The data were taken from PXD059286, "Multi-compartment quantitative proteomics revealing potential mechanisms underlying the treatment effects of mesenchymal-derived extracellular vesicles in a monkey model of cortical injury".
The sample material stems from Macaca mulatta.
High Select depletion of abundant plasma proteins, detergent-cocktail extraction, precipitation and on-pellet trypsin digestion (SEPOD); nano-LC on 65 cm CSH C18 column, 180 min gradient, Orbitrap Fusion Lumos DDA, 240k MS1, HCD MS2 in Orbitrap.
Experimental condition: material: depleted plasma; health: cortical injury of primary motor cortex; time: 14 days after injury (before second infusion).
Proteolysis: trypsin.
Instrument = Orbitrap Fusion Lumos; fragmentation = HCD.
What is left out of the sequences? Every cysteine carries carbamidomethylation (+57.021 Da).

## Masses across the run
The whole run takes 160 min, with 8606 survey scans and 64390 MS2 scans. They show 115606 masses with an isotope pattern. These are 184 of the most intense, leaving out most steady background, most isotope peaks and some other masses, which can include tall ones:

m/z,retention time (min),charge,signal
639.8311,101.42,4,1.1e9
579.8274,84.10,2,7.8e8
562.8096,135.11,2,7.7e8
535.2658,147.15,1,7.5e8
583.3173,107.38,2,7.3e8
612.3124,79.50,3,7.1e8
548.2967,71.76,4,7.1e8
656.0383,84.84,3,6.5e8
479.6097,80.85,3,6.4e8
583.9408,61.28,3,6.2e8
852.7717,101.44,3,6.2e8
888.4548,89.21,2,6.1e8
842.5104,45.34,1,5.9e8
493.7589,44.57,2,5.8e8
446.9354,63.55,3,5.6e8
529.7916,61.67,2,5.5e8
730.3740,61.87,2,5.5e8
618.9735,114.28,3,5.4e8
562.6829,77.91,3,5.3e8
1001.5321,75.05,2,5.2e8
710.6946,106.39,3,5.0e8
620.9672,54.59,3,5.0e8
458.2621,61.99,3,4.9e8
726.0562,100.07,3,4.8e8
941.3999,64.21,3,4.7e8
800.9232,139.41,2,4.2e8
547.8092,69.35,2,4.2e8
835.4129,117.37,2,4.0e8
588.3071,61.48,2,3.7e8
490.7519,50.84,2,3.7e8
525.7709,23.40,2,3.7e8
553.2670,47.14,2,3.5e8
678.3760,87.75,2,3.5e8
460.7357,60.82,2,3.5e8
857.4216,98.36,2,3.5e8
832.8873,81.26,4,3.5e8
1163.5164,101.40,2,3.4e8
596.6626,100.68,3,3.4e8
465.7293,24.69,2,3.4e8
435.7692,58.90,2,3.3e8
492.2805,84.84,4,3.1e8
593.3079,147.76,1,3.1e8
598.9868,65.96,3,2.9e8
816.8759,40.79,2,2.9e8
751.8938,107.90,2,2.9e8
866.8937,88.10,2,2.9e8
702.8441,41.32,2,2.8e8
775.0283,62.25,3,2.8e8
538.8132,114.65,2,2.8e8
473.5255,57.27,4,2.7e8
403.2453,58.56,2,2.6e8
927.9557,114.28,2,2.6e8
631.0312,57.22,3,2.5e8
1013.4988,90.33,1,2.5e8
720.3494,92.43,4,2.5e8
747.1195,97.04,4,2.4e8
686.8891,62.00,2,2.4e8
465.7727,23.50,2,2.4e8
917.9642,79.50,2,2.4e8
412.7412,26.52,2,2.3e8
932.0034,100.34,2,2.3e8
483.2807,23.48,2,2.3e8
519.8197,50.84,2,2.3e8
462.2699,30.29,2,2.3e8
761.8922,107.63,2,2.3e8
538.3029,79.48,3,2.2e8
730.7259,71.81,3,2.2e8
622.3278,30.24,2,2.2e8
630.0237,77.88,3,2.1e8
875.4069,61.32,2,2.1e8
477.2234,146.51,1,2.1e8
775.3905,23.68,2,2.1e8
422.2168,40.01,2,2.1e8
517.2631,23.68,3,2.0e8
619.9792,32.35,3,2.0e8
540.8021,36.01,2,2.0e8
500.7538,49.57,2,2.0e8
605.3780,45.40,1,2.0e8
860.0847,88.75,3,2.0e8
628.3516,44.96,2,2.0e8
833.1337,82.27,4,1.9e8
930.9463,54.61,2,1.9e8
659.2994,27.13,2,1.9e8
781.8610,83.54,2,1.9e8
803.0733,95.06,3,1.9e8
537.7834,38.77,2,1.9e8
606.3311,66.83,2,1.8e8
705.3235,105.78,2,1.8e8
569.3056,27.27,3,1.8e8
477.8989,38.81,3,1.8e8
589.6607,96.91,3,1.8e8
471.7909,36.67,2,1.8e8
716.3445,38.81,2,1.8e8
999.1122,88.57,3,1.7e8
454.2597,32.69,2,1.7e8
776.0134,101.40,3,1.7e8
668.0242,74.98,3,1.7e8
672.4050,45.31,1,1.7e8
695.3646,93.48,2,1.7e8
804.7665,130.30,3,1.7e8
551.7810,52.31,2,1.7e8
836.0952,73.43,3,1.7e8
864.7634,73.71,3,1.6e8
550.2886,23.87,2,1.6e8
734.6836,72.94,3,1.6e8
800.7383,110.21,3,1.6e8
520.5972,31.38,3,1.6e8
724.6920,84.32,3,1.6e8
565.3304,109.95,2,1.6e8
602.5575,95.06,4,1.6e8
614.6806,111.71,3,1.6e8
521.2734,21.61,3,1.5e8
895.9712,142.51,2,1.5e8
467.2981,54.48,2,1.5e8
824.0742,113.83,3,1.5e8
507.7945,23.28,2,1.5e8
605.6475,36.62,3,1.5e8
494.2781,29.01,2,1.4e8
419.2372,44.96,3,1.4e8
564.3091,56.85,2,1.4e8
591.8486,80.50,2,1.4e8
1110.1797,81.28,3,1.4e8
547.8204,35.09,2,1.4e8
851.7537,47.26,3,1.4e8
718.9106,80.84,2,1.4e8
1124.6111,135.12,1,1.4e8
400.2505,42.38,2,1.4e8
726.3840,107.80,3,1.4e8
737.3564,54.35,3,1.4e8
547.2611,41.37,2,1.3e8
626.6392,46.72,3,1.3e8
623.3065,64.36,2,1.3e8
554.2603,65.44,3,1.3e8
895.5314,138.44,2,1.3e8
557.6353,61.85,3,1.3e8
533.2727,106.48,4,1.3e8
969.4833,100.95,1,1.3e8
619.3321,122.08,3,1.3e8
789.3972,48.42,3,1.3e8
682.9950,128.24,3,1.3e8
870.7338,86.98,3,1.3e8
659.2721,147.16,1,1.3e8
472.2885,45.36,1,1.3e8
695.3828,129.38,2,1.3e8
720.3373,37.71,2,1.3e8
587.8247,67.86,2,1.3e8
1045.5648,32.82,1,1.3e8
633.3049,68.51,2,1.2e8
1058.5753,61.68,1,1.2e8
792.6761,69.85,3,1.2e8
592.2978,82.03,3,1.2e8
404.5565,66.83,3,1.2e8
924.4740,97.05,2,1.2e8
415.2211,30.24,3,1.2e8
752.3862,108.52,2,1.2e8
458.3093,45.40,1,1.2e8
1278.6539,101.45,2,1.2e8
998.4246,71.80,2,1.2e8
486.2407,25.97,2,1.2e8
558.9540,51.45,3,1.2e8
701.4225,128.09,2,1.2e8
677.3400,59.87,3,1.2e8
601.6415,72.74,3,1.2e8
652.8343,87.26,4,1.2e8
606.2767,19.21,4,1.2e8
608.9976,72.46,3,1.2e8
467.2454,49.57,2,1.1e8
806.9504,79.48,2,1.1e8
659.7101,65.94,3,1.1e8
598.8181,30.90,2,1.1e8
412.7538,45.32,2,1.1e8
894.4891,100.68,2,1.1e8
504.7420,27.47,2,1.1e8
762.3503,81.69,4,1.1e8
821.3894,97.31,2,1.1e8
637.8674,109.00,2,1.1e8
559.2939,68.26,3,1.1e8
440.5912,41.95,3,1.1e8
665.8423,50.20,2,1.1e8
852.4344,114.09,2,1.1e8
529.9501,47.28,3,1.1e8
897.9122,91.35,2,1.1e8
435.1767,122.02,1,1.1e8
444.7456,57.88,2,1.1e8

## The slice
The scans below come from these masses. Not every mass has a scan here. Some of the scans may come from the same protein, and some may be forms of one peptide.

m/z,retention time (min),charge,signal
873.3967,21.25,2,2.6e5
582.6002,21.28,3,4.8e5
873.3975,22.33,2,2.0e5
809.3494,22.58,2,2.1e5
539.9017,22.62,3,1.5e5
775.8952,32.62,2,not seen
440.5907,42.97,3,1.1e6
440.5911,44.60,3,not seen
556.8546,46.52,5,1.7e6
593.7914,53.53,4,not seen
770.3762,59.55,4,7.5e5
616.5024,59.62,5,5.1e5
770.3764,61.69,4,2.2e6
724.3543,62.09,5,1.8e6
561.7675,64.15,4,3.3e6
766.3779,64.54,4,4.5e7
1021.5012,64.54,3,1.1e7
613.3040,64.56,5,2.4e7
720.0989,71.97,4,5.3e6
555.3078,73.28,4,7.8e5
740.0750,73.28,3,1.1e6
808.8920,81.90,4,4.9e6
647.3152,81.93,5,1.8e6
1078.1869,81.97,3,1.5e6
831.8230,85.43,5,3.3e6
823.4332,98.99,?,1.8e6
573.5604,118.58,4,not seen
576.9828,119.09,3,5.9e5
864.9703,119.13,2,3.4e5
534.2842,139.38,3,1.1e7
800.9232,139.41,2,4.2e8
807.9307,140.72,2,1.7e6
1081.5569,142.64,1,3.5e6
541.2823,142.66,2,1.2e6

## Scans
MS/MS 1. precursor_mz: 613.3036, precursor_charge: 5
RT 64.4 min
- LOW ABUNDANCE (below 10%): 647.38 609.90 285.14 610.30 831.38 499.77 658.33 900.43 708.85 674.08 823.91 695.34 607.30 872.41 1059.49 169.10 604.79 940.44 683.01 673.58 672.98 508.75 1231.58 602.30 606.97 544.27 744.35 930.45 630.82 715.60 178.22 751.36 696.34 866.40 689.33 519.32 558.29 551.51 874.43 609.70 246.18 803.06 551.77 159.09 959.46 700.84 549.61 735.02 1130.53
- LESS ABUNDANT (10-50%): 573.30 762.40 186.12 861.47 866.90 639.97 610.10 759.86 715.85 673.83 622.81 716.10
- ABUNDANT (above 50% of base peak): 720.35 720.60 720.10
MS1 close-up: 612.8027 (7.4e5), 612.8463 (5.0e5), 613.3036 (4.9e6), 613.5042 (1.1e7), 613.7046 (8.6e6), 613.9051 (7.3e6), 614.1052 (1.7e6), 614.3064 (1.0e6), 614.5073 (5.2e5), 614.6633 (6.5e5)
Candidate sequences:
  GKWERPFDVEATKEEDFHVDQATTVK (very strong, 99%)
From: Alpha-1-antitrypsin (SERPINA1, F6U0C8)
Peak annotations: imm W 159.09, b2-NH3 169.10, b2 186.12, y2 246.18, internal FH 285.14, y9 2+ 499.77, b8 2+ 508.75, y5 519.32, y14 3+ 549.61, b9 2+ 558.29, y10 2+ 573.30, y16 3+ 606.97, y16 3+ M+1 607.30, precursor-H2O 5+ 609.70, precursor-NH3 5+ 609.90, precursor-NH3 5+ M+1 610.10, precursor-NH3 5+ M+2 610.30, b10 2+ 622.81, y11 2+ 630.82, b16 3+ 639.97, y6 647.38, b11 2+ 658.33, y18 3+ 683.01, y12 2+ 695.34, b12 2+ 708.85, y13 2+ 759.86, y7 762.40, y14 2+ 823.91, y8 861.47, b22 3+ 872.41, y15 2+ 874.43, b16 2+ 959.46

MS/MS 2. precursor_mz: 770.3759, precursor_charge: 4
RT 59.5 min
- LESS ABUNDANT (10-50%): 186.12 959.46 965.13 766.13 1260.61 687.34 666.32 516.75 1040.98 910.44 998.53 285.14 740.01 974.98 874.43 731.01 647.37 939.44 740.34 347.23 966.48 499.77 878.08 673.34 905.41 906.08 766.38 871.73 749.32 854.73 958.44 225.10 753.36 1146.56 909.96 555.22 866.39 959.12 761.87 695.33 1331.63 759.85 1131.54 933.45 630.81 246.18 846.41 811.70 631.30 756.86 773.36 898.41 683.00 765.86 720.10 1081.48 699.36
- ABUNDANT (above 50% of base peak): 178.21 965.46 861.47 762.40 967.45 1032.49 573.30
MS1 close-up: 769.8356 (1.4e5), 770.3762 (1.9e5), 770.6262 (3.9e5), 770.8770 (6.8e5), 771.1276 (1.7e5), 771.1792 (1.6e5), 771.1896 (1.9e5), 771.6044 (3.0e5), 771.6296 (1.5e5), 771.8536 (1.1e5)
Relative to scan 1, this peptide measures about 15.99 Da heavier. Shared peaks include that scan's y7, y8, y9 2+, y10 2+, y12 2+, y13 2+, y15 2+ and y18 3+. Moved by the same mass, divided by the ion's charge: scan 1's b8 2+ to 516.75, b10 2+ to 630.81, b11 2+ to 666.32, b16 2+ to 967.45.
Candidate sequences:
  GKW(ox)ERPFDVEATKEEDFHVDQATTVK (moderate, 70%)
From: Alpha-1-antitrypsin (SERPINA1, F6U0C8), if the peptide is right
Peak annotations: b2 186.12, y2 246.18, internal FH 285.14, y3 347.23, y9 2+ 499.77, b8 2+ 516.75, y10 2+ 573.30, b10 2+ 630.81, y6 647.37, b11 2+ 666.32, b5 673.34, y18 3+ 683.00, y12 2+ 695.33, b18 3+ 740.01, b6-NH3 753.36, y13 2+ 759.85, y7 762.40, precursor-H2O 4+ 765.86, precursor-NH3 4+ 766.13, precursor-NH3 4+ M+1 766.38, y8 861.47, y15 2+ 874.43, y16 2+ 909.96, b16-H2O 2+ 958.44, y24 3+ 965.13, y17-H2O 2+ 965.46, b16 2+ 967.45, y9 998.53, b8 1032.49, b17 2+ 1040.98, b9 1131.54, b10 1260.61, b11 1331.63

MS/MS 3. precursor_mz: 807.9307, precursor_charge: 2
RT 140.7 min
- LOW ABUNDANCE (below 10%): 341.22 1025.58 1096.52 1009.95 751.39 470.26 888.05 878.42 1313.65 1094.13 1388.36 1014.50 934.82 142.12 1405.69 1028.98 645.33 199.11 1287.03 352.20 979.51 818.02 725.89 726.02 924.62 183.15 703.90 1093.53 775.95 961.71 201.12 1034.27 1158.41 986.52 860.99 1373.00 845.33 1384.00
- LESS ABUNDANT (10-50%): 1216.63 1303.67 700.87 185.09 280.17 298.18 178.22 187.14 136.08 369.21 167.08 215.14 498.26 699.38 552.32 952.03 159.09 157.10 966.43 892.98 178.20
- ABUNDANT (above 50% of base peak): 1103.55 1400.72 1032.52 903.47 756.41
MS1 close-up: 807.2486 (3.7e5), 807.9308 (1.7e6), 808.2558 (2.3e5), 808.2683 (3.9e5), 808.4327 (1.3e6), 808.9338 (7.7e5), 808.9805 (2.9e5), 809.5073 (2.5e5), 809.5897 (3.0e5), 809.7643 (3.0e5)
Candidate sequences:
  ITPSLAEFGFSLYR(me) (strong, 85%)
From: Alpha-1-antitrypsin (SERPINA1, F6U0C8)
Peak annotations: imm Y 136.08, internal PS-CO 157.10, internal PS-H2O 167.08, internal PS 185.09, a2 187.14, internal TP 199.11, internal SL 201.12, b2 215.14, internal PSL-H2O 280.17, internal PSL 298.18, y2 352.20, internal PSLA 369.21, internal PSLAE 498.26, y4 552.32, internal PSLAEF 645.33, y5 699.38, y12 2+ 700.87, y13 2+ 751.39, y6 756.41, y7 903.47, y8-H2O 1014.50, y8 1032.52, y9 1103.55, y10 1216.63, y11 1303.67, y12 1400.72

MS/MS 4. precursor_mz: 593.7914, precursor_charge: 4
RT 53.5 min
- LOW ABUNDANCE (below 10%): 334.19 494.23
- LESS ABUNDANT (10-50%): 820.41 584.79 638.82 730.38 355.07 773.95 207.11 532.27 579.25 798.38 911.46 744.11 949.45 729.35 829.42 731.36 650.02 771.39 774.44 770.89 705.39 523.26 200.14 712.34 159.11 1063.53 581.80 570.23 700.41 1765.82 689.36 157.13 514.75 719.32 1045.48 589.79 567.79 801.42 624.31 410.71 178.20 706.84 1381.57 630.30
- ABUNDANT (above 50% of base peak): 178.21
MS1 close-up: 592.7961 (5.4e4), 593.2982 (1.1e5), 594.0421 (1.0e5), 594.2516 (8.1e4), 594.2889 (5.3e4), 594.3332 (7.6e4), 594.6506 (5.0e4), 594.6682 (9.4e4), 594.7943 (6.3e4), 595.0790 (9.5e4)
Candidate sequences:
  KLYHSEAFSVNFEDTEEAKK (strong, 90%)
From: Alpha-1-antitrypsin (SERPINA1, F6U0C8)
Peak annotations: y7 2+ 410.71, b9-H2O 2+ 523.26, b9 2+ 532.27, b10 2+ 581.80, b11-NH3 2+ 630.30, b11 2+ 638.82, y6 705.39, b12 2+ 712.34, y7 820.41, b7 829.42, y8 949.45, b9 1063.53

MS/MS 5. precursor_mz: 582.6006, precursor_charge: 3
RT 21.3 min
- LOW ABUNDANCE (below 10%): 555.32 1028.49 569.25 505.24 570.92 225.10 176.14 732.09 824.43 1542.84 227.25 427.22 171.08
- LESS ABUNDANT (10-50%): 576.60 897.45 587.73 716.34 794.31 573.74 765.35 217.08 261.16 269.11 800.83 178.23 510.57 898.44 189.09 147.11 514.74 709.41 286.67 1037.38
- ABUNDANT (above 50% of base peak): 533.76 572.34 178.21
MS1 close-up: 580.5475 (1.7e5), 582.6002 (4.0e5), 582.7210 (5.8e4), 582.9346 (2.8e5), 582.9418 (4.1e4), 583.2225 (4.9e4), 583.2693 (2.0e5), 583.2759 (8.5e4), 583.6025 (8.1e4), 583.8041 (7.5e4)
Candidate sequences:
  TDTSHHDQDHPTLNK (very strong, 99%)
From: Alpha-1-antitrypsin (SERPINA1, F6U0C8)
Peak annotations: y1 147.11, a2 189.09, b2 217.08, internal SH 225.10, y2 261.16, y5 2+ 286.67, y5-NH3 555.32, y5 572.34, precursor-H2O 3+ 576.60, b10 2+ 587.73, y6 709.41, y13 2+ 765.35, b7 794.31, y7 824.43, b9 1037.38

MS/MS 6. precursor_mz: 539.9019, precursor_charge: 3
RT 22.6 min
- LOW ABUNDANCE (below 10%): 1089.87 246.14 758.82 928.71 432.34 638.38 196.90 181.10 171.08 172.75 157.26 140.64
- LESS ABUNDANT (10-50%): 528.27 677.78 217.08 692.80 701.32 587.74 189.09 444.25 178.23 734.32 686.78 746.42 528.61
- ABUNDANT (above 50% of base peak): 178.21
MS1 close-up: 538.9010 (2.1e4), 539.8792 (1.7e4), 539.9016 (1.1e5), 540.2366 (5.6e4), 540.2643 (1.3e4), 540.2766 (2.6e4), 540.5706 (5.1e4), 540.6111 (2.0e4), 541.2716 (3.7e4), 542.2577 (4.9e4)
Compared with scan 5, the neutral mass is about 128.10 Da lighter. Recurring here: scan 5's b2 and b10 2+. Moved by the same mass, divided by the ion's charge: scan 5's y5 to 444.25 (y4 here), y13 2+ to 701.32 (y12 2+ here).
Candidate sequences:
  TDTSHHDQDHPTLN (strong, 85%)
From: Alpha-1-antitrypsin (SERPINA1, F6U0C8)
Peak annotations: a2 189.09, b2 217.08, y2 246.14, y4 444.25, b10 2+ 587.74, b12-H2O 2+ 677.78, b12 2+ 686.78, y12-NH3 2+ 692.80, y12 2+ 701.32, b13-H2O 2+ 734.32, y13 2+ 758.82

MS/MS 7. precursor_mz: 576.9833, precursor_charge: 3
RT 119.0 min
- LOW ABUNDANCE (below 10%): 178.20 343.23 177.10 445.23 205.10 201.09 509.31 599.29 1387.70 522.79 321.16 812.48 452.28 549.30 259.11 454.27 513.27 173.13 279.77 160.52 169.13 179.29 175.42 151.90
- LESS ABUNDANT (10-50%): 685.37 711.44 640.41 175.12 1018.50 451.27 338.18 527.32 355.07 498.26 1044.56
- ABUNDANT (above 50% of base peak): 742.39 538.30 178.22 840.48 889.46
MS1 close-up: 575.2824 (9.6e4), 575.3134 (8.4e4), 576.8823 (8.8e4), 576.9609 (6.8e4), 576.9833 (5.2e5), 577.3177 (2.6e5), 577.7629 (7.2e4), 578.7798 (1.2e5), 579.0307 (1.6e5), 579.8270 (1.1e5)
Candidate sequences:
  KITPSLAEFGFSLYR (very strong, 99%)
From: Alpha-1-antitrypsin (SERPINA1, F6U0C8)
Peak annotations: y1 175.12, internal FG-CO 177.10, internal AE 201.09, internal FG 205.10, y2-NH3 321.16, y2 338.18, b3 343.23, y7 2+ 445.23, y3 451.27, internal PSLAE 498.26, b5-H2O 509.31, b10 2+ 522.79, b5 527.32, y4 538.30, b6 640.41, y5 685.37, b7 711.44, y6 742.39, a8 812.48, b8 840.48, y7 889.46, y8 1018.50, b10 1044.56

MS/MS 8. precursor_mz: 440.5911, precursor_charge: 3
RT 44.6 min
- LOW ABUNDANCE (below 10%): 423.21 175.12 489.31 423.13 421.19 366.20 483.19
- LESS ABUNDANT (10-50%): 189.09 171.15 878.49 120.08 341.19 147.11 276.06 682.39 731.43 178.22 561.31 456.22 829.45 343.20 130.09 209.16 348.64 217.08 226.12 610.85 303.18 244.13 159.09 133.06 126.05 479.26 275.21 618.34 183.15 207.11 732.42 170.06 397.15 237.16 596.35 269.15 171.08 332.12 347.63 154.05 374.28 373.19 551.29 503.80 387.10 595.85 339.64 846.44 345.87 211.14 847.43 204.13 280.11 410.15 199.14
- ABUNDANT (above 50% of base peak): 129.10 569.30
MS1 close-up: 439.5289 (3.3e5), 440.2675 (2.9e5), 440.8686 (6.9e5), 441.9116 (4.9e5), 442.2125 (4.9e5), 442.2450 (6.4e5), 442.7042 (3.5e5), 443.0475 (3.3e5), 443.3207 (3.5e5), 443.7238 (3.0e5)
Candidate sequences:
  VVDKFLEDVKK (very strong, 99%)
From: Alpha-1-antitrypsin (SERPINA1, F6U0C8)
Peak annotations: imm F 120.08, y1-H2O 129.10, y1-NH3 130.09, y1 147.11, a2 171.15, b2 199.14, y2 275.21, b6-NH3 2+ 343.20, y3 374.28, y4 489.31, y8 2+ 503.80, y9 2+ 561.31, y10 2+ 610.85, y5 618.34, y6 731.43, y7 878.49
Apparently also in the isolation window: SEDCFILDHGK, 3+, precursor 440.87. Ions: y2 204.13, b2 217.08, y3 341.19, y4 456.22, y5 569.30, y6 682.39, y7 829.45

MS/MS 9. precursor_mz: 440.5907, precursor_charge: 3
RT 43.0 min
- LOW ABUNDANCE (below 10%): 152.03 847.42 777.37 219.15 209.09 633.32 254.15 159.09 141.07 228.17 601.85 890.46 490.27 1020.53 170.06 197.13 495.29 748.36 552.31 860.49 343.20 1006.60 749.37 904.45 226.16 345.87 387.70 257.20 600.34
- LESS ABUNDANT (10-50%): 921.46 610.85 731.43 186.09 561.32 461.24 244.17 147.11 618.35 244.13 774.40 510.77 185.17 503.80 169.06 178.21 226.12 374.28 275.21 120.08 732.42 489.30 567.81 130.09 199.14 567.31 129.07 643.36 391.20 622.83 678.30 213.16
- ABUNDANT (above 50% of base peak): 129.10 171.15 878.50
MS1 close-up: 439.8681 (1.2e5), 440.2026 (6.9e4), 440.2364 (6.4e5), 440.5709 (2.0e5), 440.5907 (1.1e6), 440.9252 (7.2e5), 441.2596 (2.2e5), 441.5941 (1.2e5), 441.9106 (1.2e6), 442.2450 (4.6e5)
Same precursor as scan 8, but 2 min earlier. Recurring here: that scan's y3, y4, y5, y6, y7, y8 2+, y9 2+ and y10 2+.
Candidate sequences:
  VVDKFLEDVKK (very strong, 99%)
From: Alpha-1-antitrypsin (SERPINA1, F6U0C8)
Peak annotations: imm F 120.08, y1-H2O 129.10, y1-NH3 130.09, y1 147.11, a2 171.15, b2 199.14, internal VK 228.17, internal DK 244.13, y2-H2O 257.20, y2 275.21, b6-NH3 2+ 343.20, y3 374.28, internal DKF 391.20, y4 489.30, internal VDKF 490.27, y8 2+ 503.80, y9-H2O 2+ 552.31, y9 2+ 561.32, y5-H2O 600.34, y10-H2O 2+ 601.85, y10 2+ 610.85, y5 618.35, y6 731.43, y7-H2O 860.49, y7 878.50, y8 1006.60
Apparently also in the isolation window: GQIVFMNREPK, 3+, precursor 440.24. Ions: b2 186.09, y2 244.17, y5 643.36, y6 774.40, y7 921.46, y8 1020.53

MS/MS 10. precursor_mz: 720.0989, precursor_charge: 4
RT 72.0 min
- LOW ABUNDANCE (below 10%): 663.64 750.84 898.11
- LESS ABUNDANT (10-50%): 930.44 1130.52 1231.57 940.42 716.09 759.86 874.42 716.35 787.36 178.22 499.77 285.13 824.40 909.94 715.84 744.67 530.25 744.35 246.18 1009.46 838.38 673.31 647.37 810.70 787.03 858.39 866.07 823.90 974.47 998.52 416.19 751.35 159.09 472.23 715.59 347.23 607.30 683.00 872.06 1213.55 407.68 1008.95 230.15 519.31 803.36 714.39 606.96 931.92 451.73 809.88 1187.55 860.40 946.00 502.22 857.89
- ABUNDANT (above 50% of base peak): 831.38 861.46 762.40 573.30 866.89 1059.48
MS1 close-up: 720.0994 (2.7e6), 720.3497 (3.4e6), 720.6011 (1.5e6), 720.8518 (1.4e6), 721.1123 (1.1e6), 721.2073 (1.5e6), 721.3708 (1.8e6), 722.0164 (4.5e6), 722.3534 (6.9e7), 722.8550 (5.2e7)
Relative to scan 1, the neutral mass is about 185.12 Da lighter. The peaks in common include scan 1's y8, y9 2+, y10 2+, y13 2+, y14 2+, y15 2+, y16 3+ and y18 3+. Moved by the same mass, divided by the ion's charge: scan 1's b8 2+ to 416.19 (b6 2+ here), b10 2+ to 530.25 (b8 2+ here), b16 2+ to 866.89 (b14 2+ here), b22 3+ to 810.70 (b20 3+ here).
Candidate sequences:
  WERPFDVEATKEEDFHVDQATTVK (very strong, 99%)
From: Alpha-1-antitrypsin (SERPINA1, F6U0C8)
Peak annotations: imm W 159.09, internal TK 230.15, y2 246.18, internal FH 285.13, y3 347.23, b6-NH3 2+ 407.68, b6 2+ 416.19, b3 472.23, y9 2+ 499.77, internal KEED 502.22, y5 519.31, b8 2+ 530.25, y10 2+ 573.30, y16 3+ 606.96, y16 3+ M+1 607.30, y6 647.37, y18 3+ 683.00, precursor-H2O 4+ 715.59, precursor-NH3 4+ 715.84, precursor-NH3 4+ M+1 716.09, b5 716.35, y13-NH3 2+ 751.35, y13 2+ 759.86, y7 762.40, b19 3+ 787.03, b19 3+ M+1 787.36, b20 3+ 810.70, y14 2+ 823.90, y14 2+ M+1 824.40, b6 831.38, b14-H2O 2+ 857.89, b14-H2O 2+ M+1 858.39, y8 861.46, b14 2+ 866.89, y15 2+ 874.42, y16 2+ 909.94, b7 930.44, b15-NH3 2+ 931.92, b15 2+ 940.42, y17 2+ 974.47, y9 998.52, b16 2+ 1008.95, b16 2+ M+1 1009.46, b8 1059.48, b9 1130.52, b10-H2O 1213.55, b10 1231.57

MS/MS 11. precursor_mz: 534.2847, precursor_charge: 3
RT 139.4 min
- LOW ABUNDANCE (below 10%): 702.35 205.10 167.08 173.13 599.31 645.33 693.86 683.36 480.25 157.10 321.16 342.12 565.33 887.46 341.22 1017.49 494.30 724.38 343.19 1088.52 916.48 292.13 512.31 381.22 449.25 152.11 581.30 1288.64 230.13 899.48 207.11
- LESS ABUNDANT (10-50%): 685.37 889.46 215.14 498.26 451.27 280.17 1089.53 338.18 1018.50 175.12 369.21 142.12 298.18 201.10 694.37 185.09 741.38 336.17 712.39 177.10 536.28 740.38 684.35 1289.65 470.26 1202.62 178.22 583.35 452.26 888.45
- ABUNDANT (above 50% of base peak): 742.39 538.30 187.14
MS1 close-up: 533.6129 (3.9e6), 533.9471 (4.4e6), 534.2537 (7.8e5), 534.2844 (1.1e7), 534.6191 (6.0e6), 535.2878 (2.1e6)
Relative to scan 3, the neutral mass is about 14.01 Da lighter. The peaks in common include that scan's b2. Shifted by that mass: that scan's y2 to 338.18, y4 to 538.30, y5 to 685.37, y6 to 742.39, y7 to 889.46.
Candidate sequences:
  ITPSLAEFGFSLYR (very strong, 99%)
From: Alpha-1-antitrypsin (SERPINA1, F6U0C8)
Peak annotations: internal PS-CO 157.10, internal PS-H2O 167.08, y1 175.12, internal FG-CO 177.10, internal PS 185.09, a2 187.14, internal FG 205.10, b2 215.14, internal PSL-H2O 280.17, internal GFS 292.13, internal PSL 298.18, y2-NH3 321.16, y2 338.18, y5 2+ 343.19, internal PSLA 369.21, b4-H2O 381.22, y3 451.27, b5-H2O 494.30, internal PSLAE 498.26, b5 512.31, y4 538.30, b6-H2O 565.33, b6 583.35, y11 2+ 645.33, y5 685.37, y12 2+ 693.86, b7-H2O 694.37, b7 712.39, y6-H2O 724.38, y6 742.39, y7 889.46, b9 916.48, y8 1018.50, y9 1089.53, y10 1202.62, y11 1289.65

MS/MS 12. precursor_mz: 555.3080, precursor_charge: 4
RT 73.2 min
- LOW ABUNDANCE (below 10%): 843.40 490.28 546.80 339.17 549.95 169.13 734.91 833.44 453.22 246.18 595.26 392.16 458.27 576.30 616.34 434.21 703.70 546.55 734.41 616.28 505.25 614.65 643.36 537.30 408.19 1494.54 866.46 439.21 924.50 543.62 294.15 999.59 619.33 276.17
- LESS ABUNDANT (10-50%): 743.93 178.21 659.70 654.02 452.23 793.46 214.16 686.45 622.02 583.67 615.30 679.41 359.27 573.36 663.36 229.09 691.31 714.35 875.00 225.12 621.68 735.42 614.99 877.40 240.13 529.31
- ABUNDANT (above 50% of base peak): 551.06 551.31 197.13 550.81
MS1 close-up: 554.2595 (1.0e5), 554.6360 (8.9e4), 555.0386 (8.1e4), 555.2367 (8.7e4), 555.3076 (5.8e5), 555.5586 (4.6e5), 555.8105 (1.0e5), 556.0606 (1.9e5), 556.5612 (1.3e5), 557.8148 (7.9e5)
Candidate sequences:
  QINNYVEKETQGKIVDLVK (very strong, 99%)
From: Alpha-1-antitrypsin (SERPINA1, F6U0C8)
Peak annotations: a2 214.16, b2-NH3 225.12, internal NN 229.09, y2 246.18, b3-NH3 339.17, y3 359.27, internal NNY 392.16, b4-H2O 452.23, b4-NH3 453.22, y14 3+ 529.31, precursor-H2O 4+ 550.81, precursor-NH3 4+ 551.06, precursor-NH3 4+ M+1 551.31, y5 573.36, y15 3+ 583.67, y16 3+ 621.68, y16 3+ M+1 622.02, y17 3+ 659.70, y12 2+ 679.41, y6 686.45, b6-H2O 714.35, y13-NH3 2+ 735.42, y13 2+ 743.93, y14 2+ 793.46, b7-H2O 843.40, y15 2+ 875.00

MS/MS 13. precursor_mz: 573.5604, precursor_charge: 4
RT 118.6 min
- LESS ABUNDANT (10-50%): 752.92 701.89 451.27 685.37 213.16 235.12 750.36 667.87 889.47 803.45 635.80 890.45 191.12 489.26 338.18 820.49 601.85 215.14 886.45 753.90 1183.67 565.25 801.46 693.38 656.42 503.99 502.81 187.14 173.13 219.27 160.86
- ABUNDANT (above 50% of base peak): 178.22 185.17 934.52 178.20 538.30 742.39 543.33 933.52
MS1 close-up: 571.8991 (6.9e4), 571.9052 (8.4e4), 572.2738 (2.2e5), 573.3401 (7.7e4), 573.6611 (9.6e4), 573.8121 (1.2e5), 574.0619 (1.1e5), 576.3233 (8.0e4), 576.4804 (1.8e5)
Relative to scan 7, this peptide measures about 562.28 Da heavier. The peaks in common include that scan's y2, y3, y4, y5 and y6.
Candidate sequences:
  HPTLNKITPSLAEFGFSLYR (strong, 90%)
From: Alpha-1-antitrypsin (SERPINA1, F6U0C8)
Peak annotations: b2 235.12, y2 338.18, y3 451.27, y4 538.30, b11 2+ 601.85, y5 685.37, b13-NH3 2+ 693.38, b13 2+ 701.89, y6 742.39

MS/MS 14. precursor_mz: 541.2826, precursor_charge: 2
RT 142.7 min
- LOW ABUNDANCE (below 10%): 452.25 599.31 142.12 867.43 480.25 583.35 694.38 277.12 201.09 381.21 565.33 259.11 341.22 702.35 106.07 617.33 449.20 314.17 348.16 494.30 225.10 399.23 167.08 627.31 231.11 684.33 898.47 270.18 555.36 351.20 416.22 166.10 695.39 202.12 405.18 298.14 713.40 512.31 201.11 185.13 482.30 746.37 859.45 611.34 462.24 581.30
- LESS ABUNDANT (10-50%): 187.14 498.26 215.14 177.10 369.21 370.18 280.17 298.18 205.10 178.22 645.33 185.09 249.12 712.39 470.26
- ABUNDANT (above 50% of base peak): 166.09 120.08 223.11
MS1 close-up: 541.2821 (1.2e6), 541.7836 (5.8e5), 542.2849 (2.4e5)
Against scan 11, this peptide measures about 519.28 Da lighter. The peaks in common include scan 11's b2, b5, b6 and b7. Moved by the same mass: scan 11's y5 to 166.09 (y1 here), y6 to 223.11 (y2 here), y7 to 370.18 (y3 here).
Candidate sequences:
  ITPSLAEFGF (very strong, 99%)
From: Alpha-1-antitrypsin (SERPINA1, F6U0C8)
Peak annotations: imm F 120.08, y1 166.09, internal PS-H2O 167.08, internal PS 185.09, internal LA 185.13, a2 187.14, internal AE 201.09, y2-H2O 205.10, b2 215.14, y2 223.11, internal EF-CO 249.12, internal EF-H2O 259.11, internal EF 277.12, internal PSL-H2O 280.17, internal PSL 298.18, internal LAE 314.17, internal AEF 348.16, internal PSLA 369.21, y3 370.18, b4-H2O 381.21, b4 399.23, internal AEFG 405.18, b5-H2O 494.30, internal PSLAE 498.26, b5 512.31, b6-H2O 565.33, b6 583.35, internal PSLAEF 645.33, b7-H2O 694.38, b7 712.39, b8 859.45, y8 867.43, b9-H2O 898.47

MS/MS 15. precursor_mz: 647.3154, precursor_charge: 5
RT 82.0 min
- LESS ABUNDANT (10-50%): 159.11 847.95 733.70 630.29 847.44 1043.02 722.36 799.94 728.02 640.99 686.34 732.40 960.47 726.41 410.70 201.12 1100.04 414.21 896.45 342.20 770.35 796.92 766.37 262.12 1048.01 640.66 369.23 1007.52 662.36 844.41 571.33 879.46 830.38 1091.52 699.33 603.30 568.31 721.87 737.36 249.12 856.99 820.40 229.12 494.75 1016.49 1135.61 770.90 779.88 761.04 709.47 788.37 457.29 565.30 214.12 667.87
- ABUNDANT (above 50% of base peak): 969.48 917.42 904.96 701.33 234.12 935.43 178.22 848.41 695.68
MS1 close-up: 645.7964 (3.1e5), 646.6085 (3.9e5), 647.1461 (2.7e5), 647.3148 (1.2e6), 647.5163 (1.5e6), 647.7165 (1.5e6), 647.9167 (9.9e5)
Candidate sequences:
  LYHSEAFSVNFEDTEEAKKQINNYVEK (very strong, 99%)
From: Alpha-1-antitrypsin (SERPINA1, F6U0C8)
Peak annotations: internal VE-CO 201.12, internal VN 214.12, internal VE 229.12, internal NF-CO 234.12, internal NF 262.12, b3 414.21, y14 3+ 565.30, y9 2+ 568.31, b5 630.29, y11 2+ 667.87, y17 3+ 695.68, b6 701.33, y12 2+ 732.40, y18 3+ 733.70, y6 766.37, b13 2+ 770.35, y13 2+ 796.92, b7-H2O 830.38, y14 2+ 847.44, y14 2+ M+1 847.95, y7 879.46, y15-NH3 2+ 896.45, y15 2+ 904.96, b8-H2O 917.42, b8 935.43, y16-H2O 2+ 960.47, y16 2+ 969.48, y8 1007.52, b9-H2O 1016.49, y17 2+ 1043.02, y18-NH3 2+ 1091.52, y18 2+ 1100.04, y9 1135.61

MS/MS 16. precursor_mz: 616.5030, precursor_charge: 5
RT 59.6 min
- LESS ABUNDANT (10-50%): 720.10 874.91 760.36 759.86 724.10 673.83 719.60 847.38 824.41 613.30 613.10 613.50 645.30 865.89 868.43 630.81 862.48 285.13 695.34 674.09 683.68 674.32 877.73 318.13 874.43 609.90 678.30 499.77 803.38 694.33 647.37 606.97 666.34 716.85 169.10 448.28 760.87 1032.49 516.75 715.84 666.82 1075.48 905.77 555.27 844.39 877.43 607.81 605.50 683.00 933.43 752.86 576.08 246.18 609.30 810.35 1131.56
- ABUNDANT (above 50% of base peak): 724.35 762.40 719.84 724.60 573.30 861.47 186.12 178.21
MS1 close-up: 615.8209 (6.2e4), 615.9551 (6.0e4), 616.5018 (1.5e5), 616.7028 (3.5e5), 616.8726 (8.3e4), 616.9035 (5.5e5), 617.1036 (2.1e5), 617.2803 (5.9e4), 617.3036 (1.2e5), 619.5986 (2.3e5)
Relative to scan 1, this peptide measures about 16.00 Da heavier. The peaks in common include that scan's y7, y8, y9 2+, y10 2+, y12 2+, y13 2+, y15 2+ and y18 3+. Shifted by that mass, divided by the ion's charge: that scan's b8 2+ to 516.75, b10 2+ to 630.81, b12 2+ to 716.85, b16 3+ to 645.30, b22 3+ to 877.73.
Candidate sequences:
  GKW(ox)ERPFDVEATKEEDFHVDQATTVK (weak, 60%)
  GKWERP(ox)FDVEATKEEDFHVDQATTVK (very weak, 10%)
The fragments leave the site open.
From: Alpha-1-antitrypsin (SERPINA1, F6U0C8), if the peptide is right
Peak annotations, taking the likeliest candidate: b2-NH3 169.10, b2 186.12, y2 246.18, y4 448.28, y9 2+ 499.77, b8 2+ 516.75, y10 2+ 573.30, b15 3+ 606.97, precursor-NH3 5+ 613.10, precursor-NH3 5+ M+1 613.30, precursor-NH3 5+ M+2 613.50, b10 2+ 630.81, b16 3+ 645.30, y6 647.37, y18 3+ 683.00, b17 3+ 694.33, y12 2+ 695.34, b12 2+ 716.85, y13 2+ 759.86, y13 2+ M+1 760.36, y7 762.40, y8 861.47, y15 2+ 874.43, b22 3+ 877.73, b8 1032.49, b9 1131.56

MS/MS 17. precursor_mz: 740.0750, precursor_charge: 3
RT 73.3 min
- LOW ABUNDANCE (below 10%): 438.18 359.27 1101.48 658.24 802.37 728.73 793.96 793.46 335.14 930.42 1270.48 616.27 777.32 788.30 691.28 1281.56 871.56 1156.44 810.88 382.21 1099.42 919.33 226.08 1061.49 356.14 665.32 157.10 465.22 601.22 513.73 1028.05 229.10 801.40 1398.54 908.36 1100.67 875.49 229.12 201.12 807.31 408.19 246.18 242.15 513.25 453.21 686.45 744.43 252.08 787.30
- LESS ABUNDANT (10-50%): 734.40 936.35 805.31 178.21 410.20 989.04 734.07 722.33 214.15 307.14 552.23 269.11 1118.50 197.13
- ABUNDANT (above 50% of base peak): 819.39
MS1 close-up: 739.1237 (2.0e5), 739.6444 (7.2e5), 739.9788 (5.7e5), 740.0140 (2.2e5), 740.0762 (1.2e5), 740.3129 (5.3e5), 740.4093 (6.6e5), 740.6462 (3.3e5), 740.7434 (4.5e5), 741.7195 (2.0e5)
Same neutral mass as scan 12, at another charge and at about the same time. Recurring here: scan 12's y2, y3, y6 and y14 2+.
Candidate sequences:
  QINNYVEKETQGKIVDLVK (strong, 90%)
From: Alpha-1-antitrypsin (SERPINA1, F6U0C8)
Peak annotations: a2 214.15, b2 242.15, y2 246.18, y3 359.27, b4-NH3 453.21, b5-NH3 616.27, b11-H2O 2+ 665.32, y6 686.45, precursor-H2O 3+ 734.07, precursor-NH3 3+ 734.40, y14 2+ 793.46, y14 2+ M+1 793.96, y8 871.56, y17 2+ 989.04, y10 1100.67
Apparently also in the isolation window: MHSMNGFMYGNQPGLNMCK, 3+, precursor 739.64. Ions: b2 269.11, y2 307.14, b3 356.14, y3 438.18, y4 552.23, b6 658.24, y6 722.33, b7 805.31, y7 819.39, b8 936.35, y9 1061.49, b9 1099.42, y10 1118.50, b10 1156.44, b11 1270.48, b12 1398.54

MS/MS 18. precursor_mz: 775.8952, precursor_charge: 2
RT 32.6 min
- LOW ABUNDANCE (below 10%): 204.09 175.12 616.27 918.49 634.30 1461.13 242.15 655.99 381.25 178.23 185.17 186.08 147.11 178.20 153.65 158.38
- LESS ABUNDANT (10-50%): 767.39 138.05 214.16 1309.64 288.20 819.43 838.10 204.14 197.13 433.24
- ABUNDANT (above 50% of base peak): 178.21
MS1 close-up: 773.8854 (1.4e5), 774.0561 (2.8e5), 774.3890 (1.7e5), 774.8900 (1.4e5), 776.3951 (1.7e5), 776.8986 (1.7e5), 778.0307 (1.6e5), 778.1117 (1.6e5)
Relative to scan 17, this peptide measures about 667.43 Da lighter. The peaks in common include that scan's b2. Shifted by that mass: scan 17's y8 to 204.14 (y2 here), y10 to 433.24 (y4 here).
Candidate sequences:
  QINNYVEKETQGK (very strong, 99%)
From: Alpha-1-antitrypsin (SERPINA1, F6U0C8)
Peak annotations: y1 147.11, y2 204.14, a2 214.16, b2 242.15, y4 433.24, b5-NH3 616.27, precursor-NH3 2+ 767.39, y7 819.43, y8 918.49, y11 1309.64

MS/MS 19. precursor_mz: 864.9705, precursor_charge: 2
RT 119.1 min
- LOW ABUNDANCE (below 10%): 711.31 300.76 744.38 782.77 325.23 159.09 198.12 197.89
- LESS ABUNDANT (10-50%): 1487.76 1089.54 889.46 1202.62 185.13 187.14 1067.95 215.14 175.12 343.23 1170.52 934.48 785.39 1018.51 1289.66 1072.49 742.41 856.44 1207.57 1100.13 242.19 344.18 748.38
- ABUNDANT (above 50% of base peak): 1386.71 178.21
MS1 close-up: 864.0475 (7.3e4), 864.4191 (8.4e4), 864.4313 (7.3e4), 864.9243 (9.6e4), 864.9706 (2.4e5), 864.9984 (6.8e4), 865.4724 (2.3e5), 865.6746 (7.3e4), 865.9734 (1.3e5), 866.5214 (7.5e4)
The same neutral mass as scan 7, at another charge and at about the same time. Shared peaks include that scan's b3, y1, y7 and y8.
Candidate sequences:
  KITPSLAEFGFSLYR (very strong, 99%)
From: Alpha-1-antitrypsin (SERPINA1, F6U0C8)
Peak annotations: y1 175.12, internal LA 185.13, internal IT-CO 187.14, internal IT 215.14, b2 242.19, b3-H2O 325.23, b3 343.23, y13 2+ 744.38, precursor-NH3 2+ 856.44, y7 889.46, y8 1018.51, y9-NH3 1072.49, y9 1089.54, y10 1202.62, y11 1289.66, y12 1386.71, y13 1487.76

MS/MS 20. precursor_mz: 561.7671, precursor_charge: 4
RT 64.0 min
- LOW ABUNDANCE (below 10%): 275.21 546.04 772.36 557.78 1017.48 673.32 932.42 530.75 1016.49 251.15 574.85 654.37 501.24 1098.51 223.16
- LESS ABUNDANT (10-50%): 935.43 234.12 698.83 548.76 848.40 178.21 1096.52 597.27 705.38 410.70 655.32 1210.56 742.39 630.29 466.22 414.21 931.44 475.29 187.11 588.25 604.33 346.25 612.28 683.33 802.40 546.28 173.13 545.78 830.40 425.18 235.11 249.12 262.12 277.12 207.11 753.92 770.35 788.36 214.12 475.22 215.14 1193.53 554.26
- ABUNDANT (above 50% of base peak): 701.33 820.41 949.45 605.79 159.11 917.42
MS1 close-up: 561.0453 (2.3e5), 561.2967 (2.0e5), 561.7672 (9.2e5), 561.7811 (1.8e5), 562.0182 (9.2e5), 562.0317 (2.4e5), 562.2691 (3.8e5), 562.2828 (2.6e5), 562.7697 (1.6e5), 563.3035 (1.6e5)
Against scan 4, this peptide measures about 128.10 Da lighter. Shared peaks include that scan's y6, y7, y7 2+ and y8. Shifted by that mass: that scan's b7 to 701.33 (b6 here), b9 to 935.43 (b8 here).
Candidate sequences:
  LYHSEAFSVNFEDTEEAKK (very strong, 99%)
From: Alpha-1-antitrypsin (SERPINA1, F6U0C8)
Peak annotations: internal SV-CO 159.11, internal SV 187.11, internal FS-CO 207.11, internal VN 214.12, internal NF-CO 234.12, internal FS 235.11, internal FE-CO 249.12, internal NF 262.12, y2 275.21, internal FE 277.12, y3 346.25, y7 2+ 410.70, b3 414.21, y12 3+ 466.22, y8 2+ 475.22, y4 475.29, y9 2+ 548.76, y10-NH3 2+ 597.27, y5 604.33, y10 2+ 605.79, b5-H2O 612.28, b5 630.29, y11 2+ 655.32, y12 2+ 698.83, b6 701.33, y6 705.38, y13 2+ 772.36, y7-H2O 802.40, y7 820.41, b7 848.40, b8-H2O 917.42, y8-H2O 931.44, y8-NH3 932.42, b8 935.43, y8 949.45, b9-H2O 1016.49, b9-H2O M+1 1017.48, y9 1096.52, y10-NH3 1193.53, y10 1210.56

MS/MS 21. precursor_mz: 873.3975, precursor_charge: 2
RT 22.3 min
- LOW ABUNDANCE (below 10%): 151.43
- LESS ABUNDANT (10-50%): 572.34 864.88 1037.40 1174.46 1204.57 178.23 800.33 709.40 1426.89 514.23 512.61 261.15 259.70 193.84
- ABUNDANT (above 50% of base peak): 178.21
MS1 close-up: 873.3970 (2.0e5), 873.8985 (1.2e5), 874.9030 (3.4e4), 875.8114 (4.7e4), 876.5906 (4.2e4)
The same neutral mass as scan 5, at another charge. Recurring here: that scan's b9, y2, y5 and y6.
Candidate sequences:
  TDTSHHDQDHPTLNK (strong, 90%)
From: Alpha-1-antitrypsin (SERPINA1, F6U0C8)
Peak annotations: y2 261.15, y5 572.34, y6 709.40, b14 2+ 800.33, precursor-NH3 2+ 864.88, b9 1037.40, b10 1174.46, y10 1204.57

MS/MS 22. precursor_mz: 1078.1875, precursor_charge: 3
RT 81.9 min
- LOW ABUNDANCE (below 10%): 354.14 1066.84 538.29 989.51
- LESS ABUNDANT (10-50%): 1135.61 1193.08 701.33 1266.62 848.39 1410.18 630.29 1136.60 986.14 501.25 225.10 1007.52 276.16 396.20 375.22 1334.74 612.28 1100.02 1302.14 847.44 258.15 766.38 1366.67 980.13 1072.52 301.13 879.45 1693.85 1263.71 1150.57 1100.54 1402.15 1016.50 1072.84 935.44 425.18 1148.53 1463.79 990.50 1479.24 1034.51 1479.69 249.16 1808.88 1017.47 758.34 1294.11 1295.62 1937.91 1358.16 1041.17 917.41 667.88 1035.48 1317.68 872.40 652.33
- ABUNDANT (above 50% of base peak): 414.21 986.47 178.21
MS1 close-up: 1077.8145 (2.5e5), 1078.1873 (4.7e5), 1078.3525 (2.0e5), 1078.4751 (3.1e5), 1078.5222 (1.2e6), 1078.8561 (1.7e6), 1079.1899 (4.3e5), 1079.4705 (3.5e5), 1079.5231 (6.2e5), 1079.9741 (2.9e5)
The same neutral mass as scan 15, at another charge and at about the same time. Shared peaks include that scan's b8, y6, y7, y8, y9, y11 2+, y14 2+ and y18 2+.
Candidate sequences:
  LYHSEAFSVNFEDTEEAKKQINNYVEK (very strong, 99%)
From: Alpha-1-antitrypsin (SERPINA1, F6U0C8)
Peak annotations: internal HS 225.10, a2 249.16, y2-H2O 258.15, y2 276.16, internal YH 301.13, internal HSE 354.14, y3 375.22, b3-H2O 396.20, b3 414.21, internal HSEA 425.18, b4 501.25, y4 538.29, b5-H2O 612.28, b5 630.29, y5 652.33, y11 2+ 667.88, b6 701.33, y6 766.38, y14 2+ 847.44, b7 848.39, y7 879.45, b8-H2O 917.41, b8 935.44, y25 3+ 986.14, y25 3+ M+1 986.47, y8-H2O 989.51, y8-NH3 990.50, y8 1007.52, b9-H2O 1016.50, b9 1034.51, precursor-NH3 3+ 1072.52, y18 2+ 1100.02, y9 1135.61, b10 1148.53, y20 2+ 1193.08, y10 1263.71, y21 2+ 1266.62, b11 1295.62, y22 2+ 1302.14, y11 1334.74, y23-NH3 2+ 1358.16, y23 2+ 1366.67, y24 2+ 1410.18, y12 1463.79, y15 1808.88

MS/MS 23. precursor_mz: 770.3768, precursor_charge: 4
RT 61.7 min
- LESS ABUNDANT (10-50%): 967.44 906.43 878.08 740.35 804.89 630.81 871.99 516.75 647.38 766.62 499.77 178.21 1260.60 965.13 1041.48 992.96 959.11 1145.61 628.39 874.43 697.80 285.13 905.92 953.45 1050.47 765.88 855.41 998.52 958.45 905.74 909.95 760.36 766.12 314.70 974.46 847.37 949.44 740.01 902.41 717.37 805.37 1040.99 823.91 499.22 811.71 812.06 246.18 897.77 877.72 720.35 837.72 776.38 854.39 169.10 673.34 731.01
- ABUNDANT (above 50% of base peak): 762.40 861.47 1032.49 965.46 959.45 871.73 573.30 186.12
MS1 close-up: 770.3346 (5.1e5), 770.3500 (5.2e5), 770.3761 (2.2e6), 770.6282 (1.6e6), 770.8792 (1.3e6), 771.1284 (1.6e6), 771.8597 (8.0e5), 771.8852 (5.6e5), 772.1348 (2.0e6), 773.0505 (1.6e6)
Against scan 1, the neutral mass is about 16.00 Da heavier. Recurring here: that scan's y2, y6, y7, y8, y9 2+, y10 2+, y14 2+ and y15 2+. Moved by the same mass, divided by the ion's charge: that scan's b8 2+ to 516.75, b10 2+ to 630.81, b16 2+ to 967.44.
Candidate sequences:
  GKW(ox)ERPFDVEATKEEDFHVDQATTVK (moderate, 70%)
From: Alpha-1-antitrypsin (SERPINA1, F6U0C8), if the peptide is right
Peak annotations: b2-NH3 169.10, b2 186.12, y2 246.18, internal FH 285.13, y9 2+ 499.77, b8 2+ 516.75, y10 2+ 573.30, b10 2+ 630.81, y6 647.38, b5 673.34, b18 3+ 740.01, b18 3+ M+1 740.35, y7 762.40, precursor-H2O 4+ 765.88, precursor-NH3 4+ 766.12, y14 2+ 823.91, y8 861.47, y15 2+ 874.43, y23 3+ 897.77, b15 2+ 909.95, b16-H2O 2+ 958.45, y24 3+ 965.13, y17-H2O 2+ 965.46, b16 2+ 967.44, y17 2+ 974.46, y9 998.52, b8 1032.49, b17 2+ 1040.99, b17 2+ M+1 1041.48, y10 1145.61, b10 1260.60

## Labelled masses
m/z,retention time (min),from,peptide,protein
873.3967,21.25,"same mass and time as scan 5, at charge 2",TDTSHHDQDHPTLNK,SERPINA1
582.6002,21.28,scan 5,TDTSHHDQDHPTLNK,SERPINA1
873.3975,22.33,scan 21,TDTSHHDQDHPTLNK,SERPINA1
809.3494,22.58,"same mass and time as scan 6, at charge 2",TDTSHHDQDHPTLN,SERPINA1
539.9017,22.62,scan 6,TDTSHHDQDHPTLN,SERPINA1
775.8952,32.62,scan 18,QINNYVEKETQGK,SERPINA1
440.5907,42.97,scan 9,VVDKFLEDVKK,SERPINA1
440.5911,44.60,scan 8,VVDKFLEDVKK,SERPINA1
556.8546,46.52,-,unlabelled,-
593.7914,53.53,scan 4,KLYHSEAFSVNFEDTEEAKK,SERPINA1
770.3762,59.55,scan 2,GKW(ox)ERPFDVEATKEEDFHVDQATTVK (uncertain),"SERPINA1, if the peptide is right"
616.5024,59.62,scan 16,GKW(ox)ERPFDVEATKEEDFHVDQATTVK (uncertain),"SERPINA1, if the peptide is right"
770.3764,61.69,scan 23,GKW(ox)ERPFDVEATKEEDFHVDQATTVK (uncertain),"SERPINA1, if the peptide is right"
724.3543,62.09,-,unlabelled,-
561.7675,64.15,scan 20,LYHSEAFSVNFEDTEEAKK,SERPINA1
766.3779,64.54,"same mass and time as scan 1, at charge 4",GKWERPFDVEATKEEDFHVDQATTVK,SERPINA1
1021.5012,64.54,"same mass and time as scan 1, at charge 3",GKWERPFDVEATKEEDFHVDQATTVK,SERPINA1
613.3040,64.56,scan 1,GKWERPFDVEATKEEDFHVDQATTVK,SERPINA1
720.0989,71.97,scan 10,WERPFDVEATKEEDFHVDQATTVK,SERPINA1
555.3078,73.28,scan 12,QINNYVEKETQGKIVDLVK,SERPINA1
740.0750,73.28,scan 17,QINNYVEKETQGKIVDLVK,SERPINA1
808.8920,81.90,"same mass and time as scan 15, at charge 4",LYHSEAFSVNFEDTEEAKKQINNYVEK,SERPINA1
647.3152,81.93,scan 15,LYHSEAFSVNFEDTEEAKKQINNYVEK,SERPINA1
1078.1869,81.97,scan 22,LYHSEAFSVNFEDTEEAKKQINNYVEK,SERPINA1
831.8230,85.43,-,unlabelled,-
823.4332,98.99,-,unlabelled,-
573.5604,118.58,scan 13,HPTLNKITPSLAEFGFSLYR,SERPINA1
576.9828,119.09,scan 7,KITPSLAEFGFSLYR,SERPINA1
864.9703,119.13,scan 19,KITPSLAEFGFSLYR,SERPINA1
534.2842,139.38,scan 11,ITPSLAEFGFSLYR,SERPINA1
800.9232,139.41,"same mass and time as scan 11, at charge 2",ITPSLAEFGFSLYR,SERPINA1
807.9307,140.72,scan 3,ITPSLAEFGFSLYR(me),SERPINA1
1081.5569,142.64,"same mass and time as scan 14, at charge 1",ITPSLAEFGF,SERPINA1
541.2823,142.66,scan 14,ITPSLAEFGF,SERPINA1

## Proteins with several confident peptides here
- Scans 1, 3, 4, 5, 6, 7, 8, 9, 10, 11, 12, 13, 14, 15, 17, 18, 19, 20, 21 and 22: 14 peptides of Alpha-1-antitrypsin (SERPINA1, F6U0C8). These scans cover residues 75-103, 190-238 and 256-281 of its 458 residues. Scans 2, 16 and 23 may belong here too.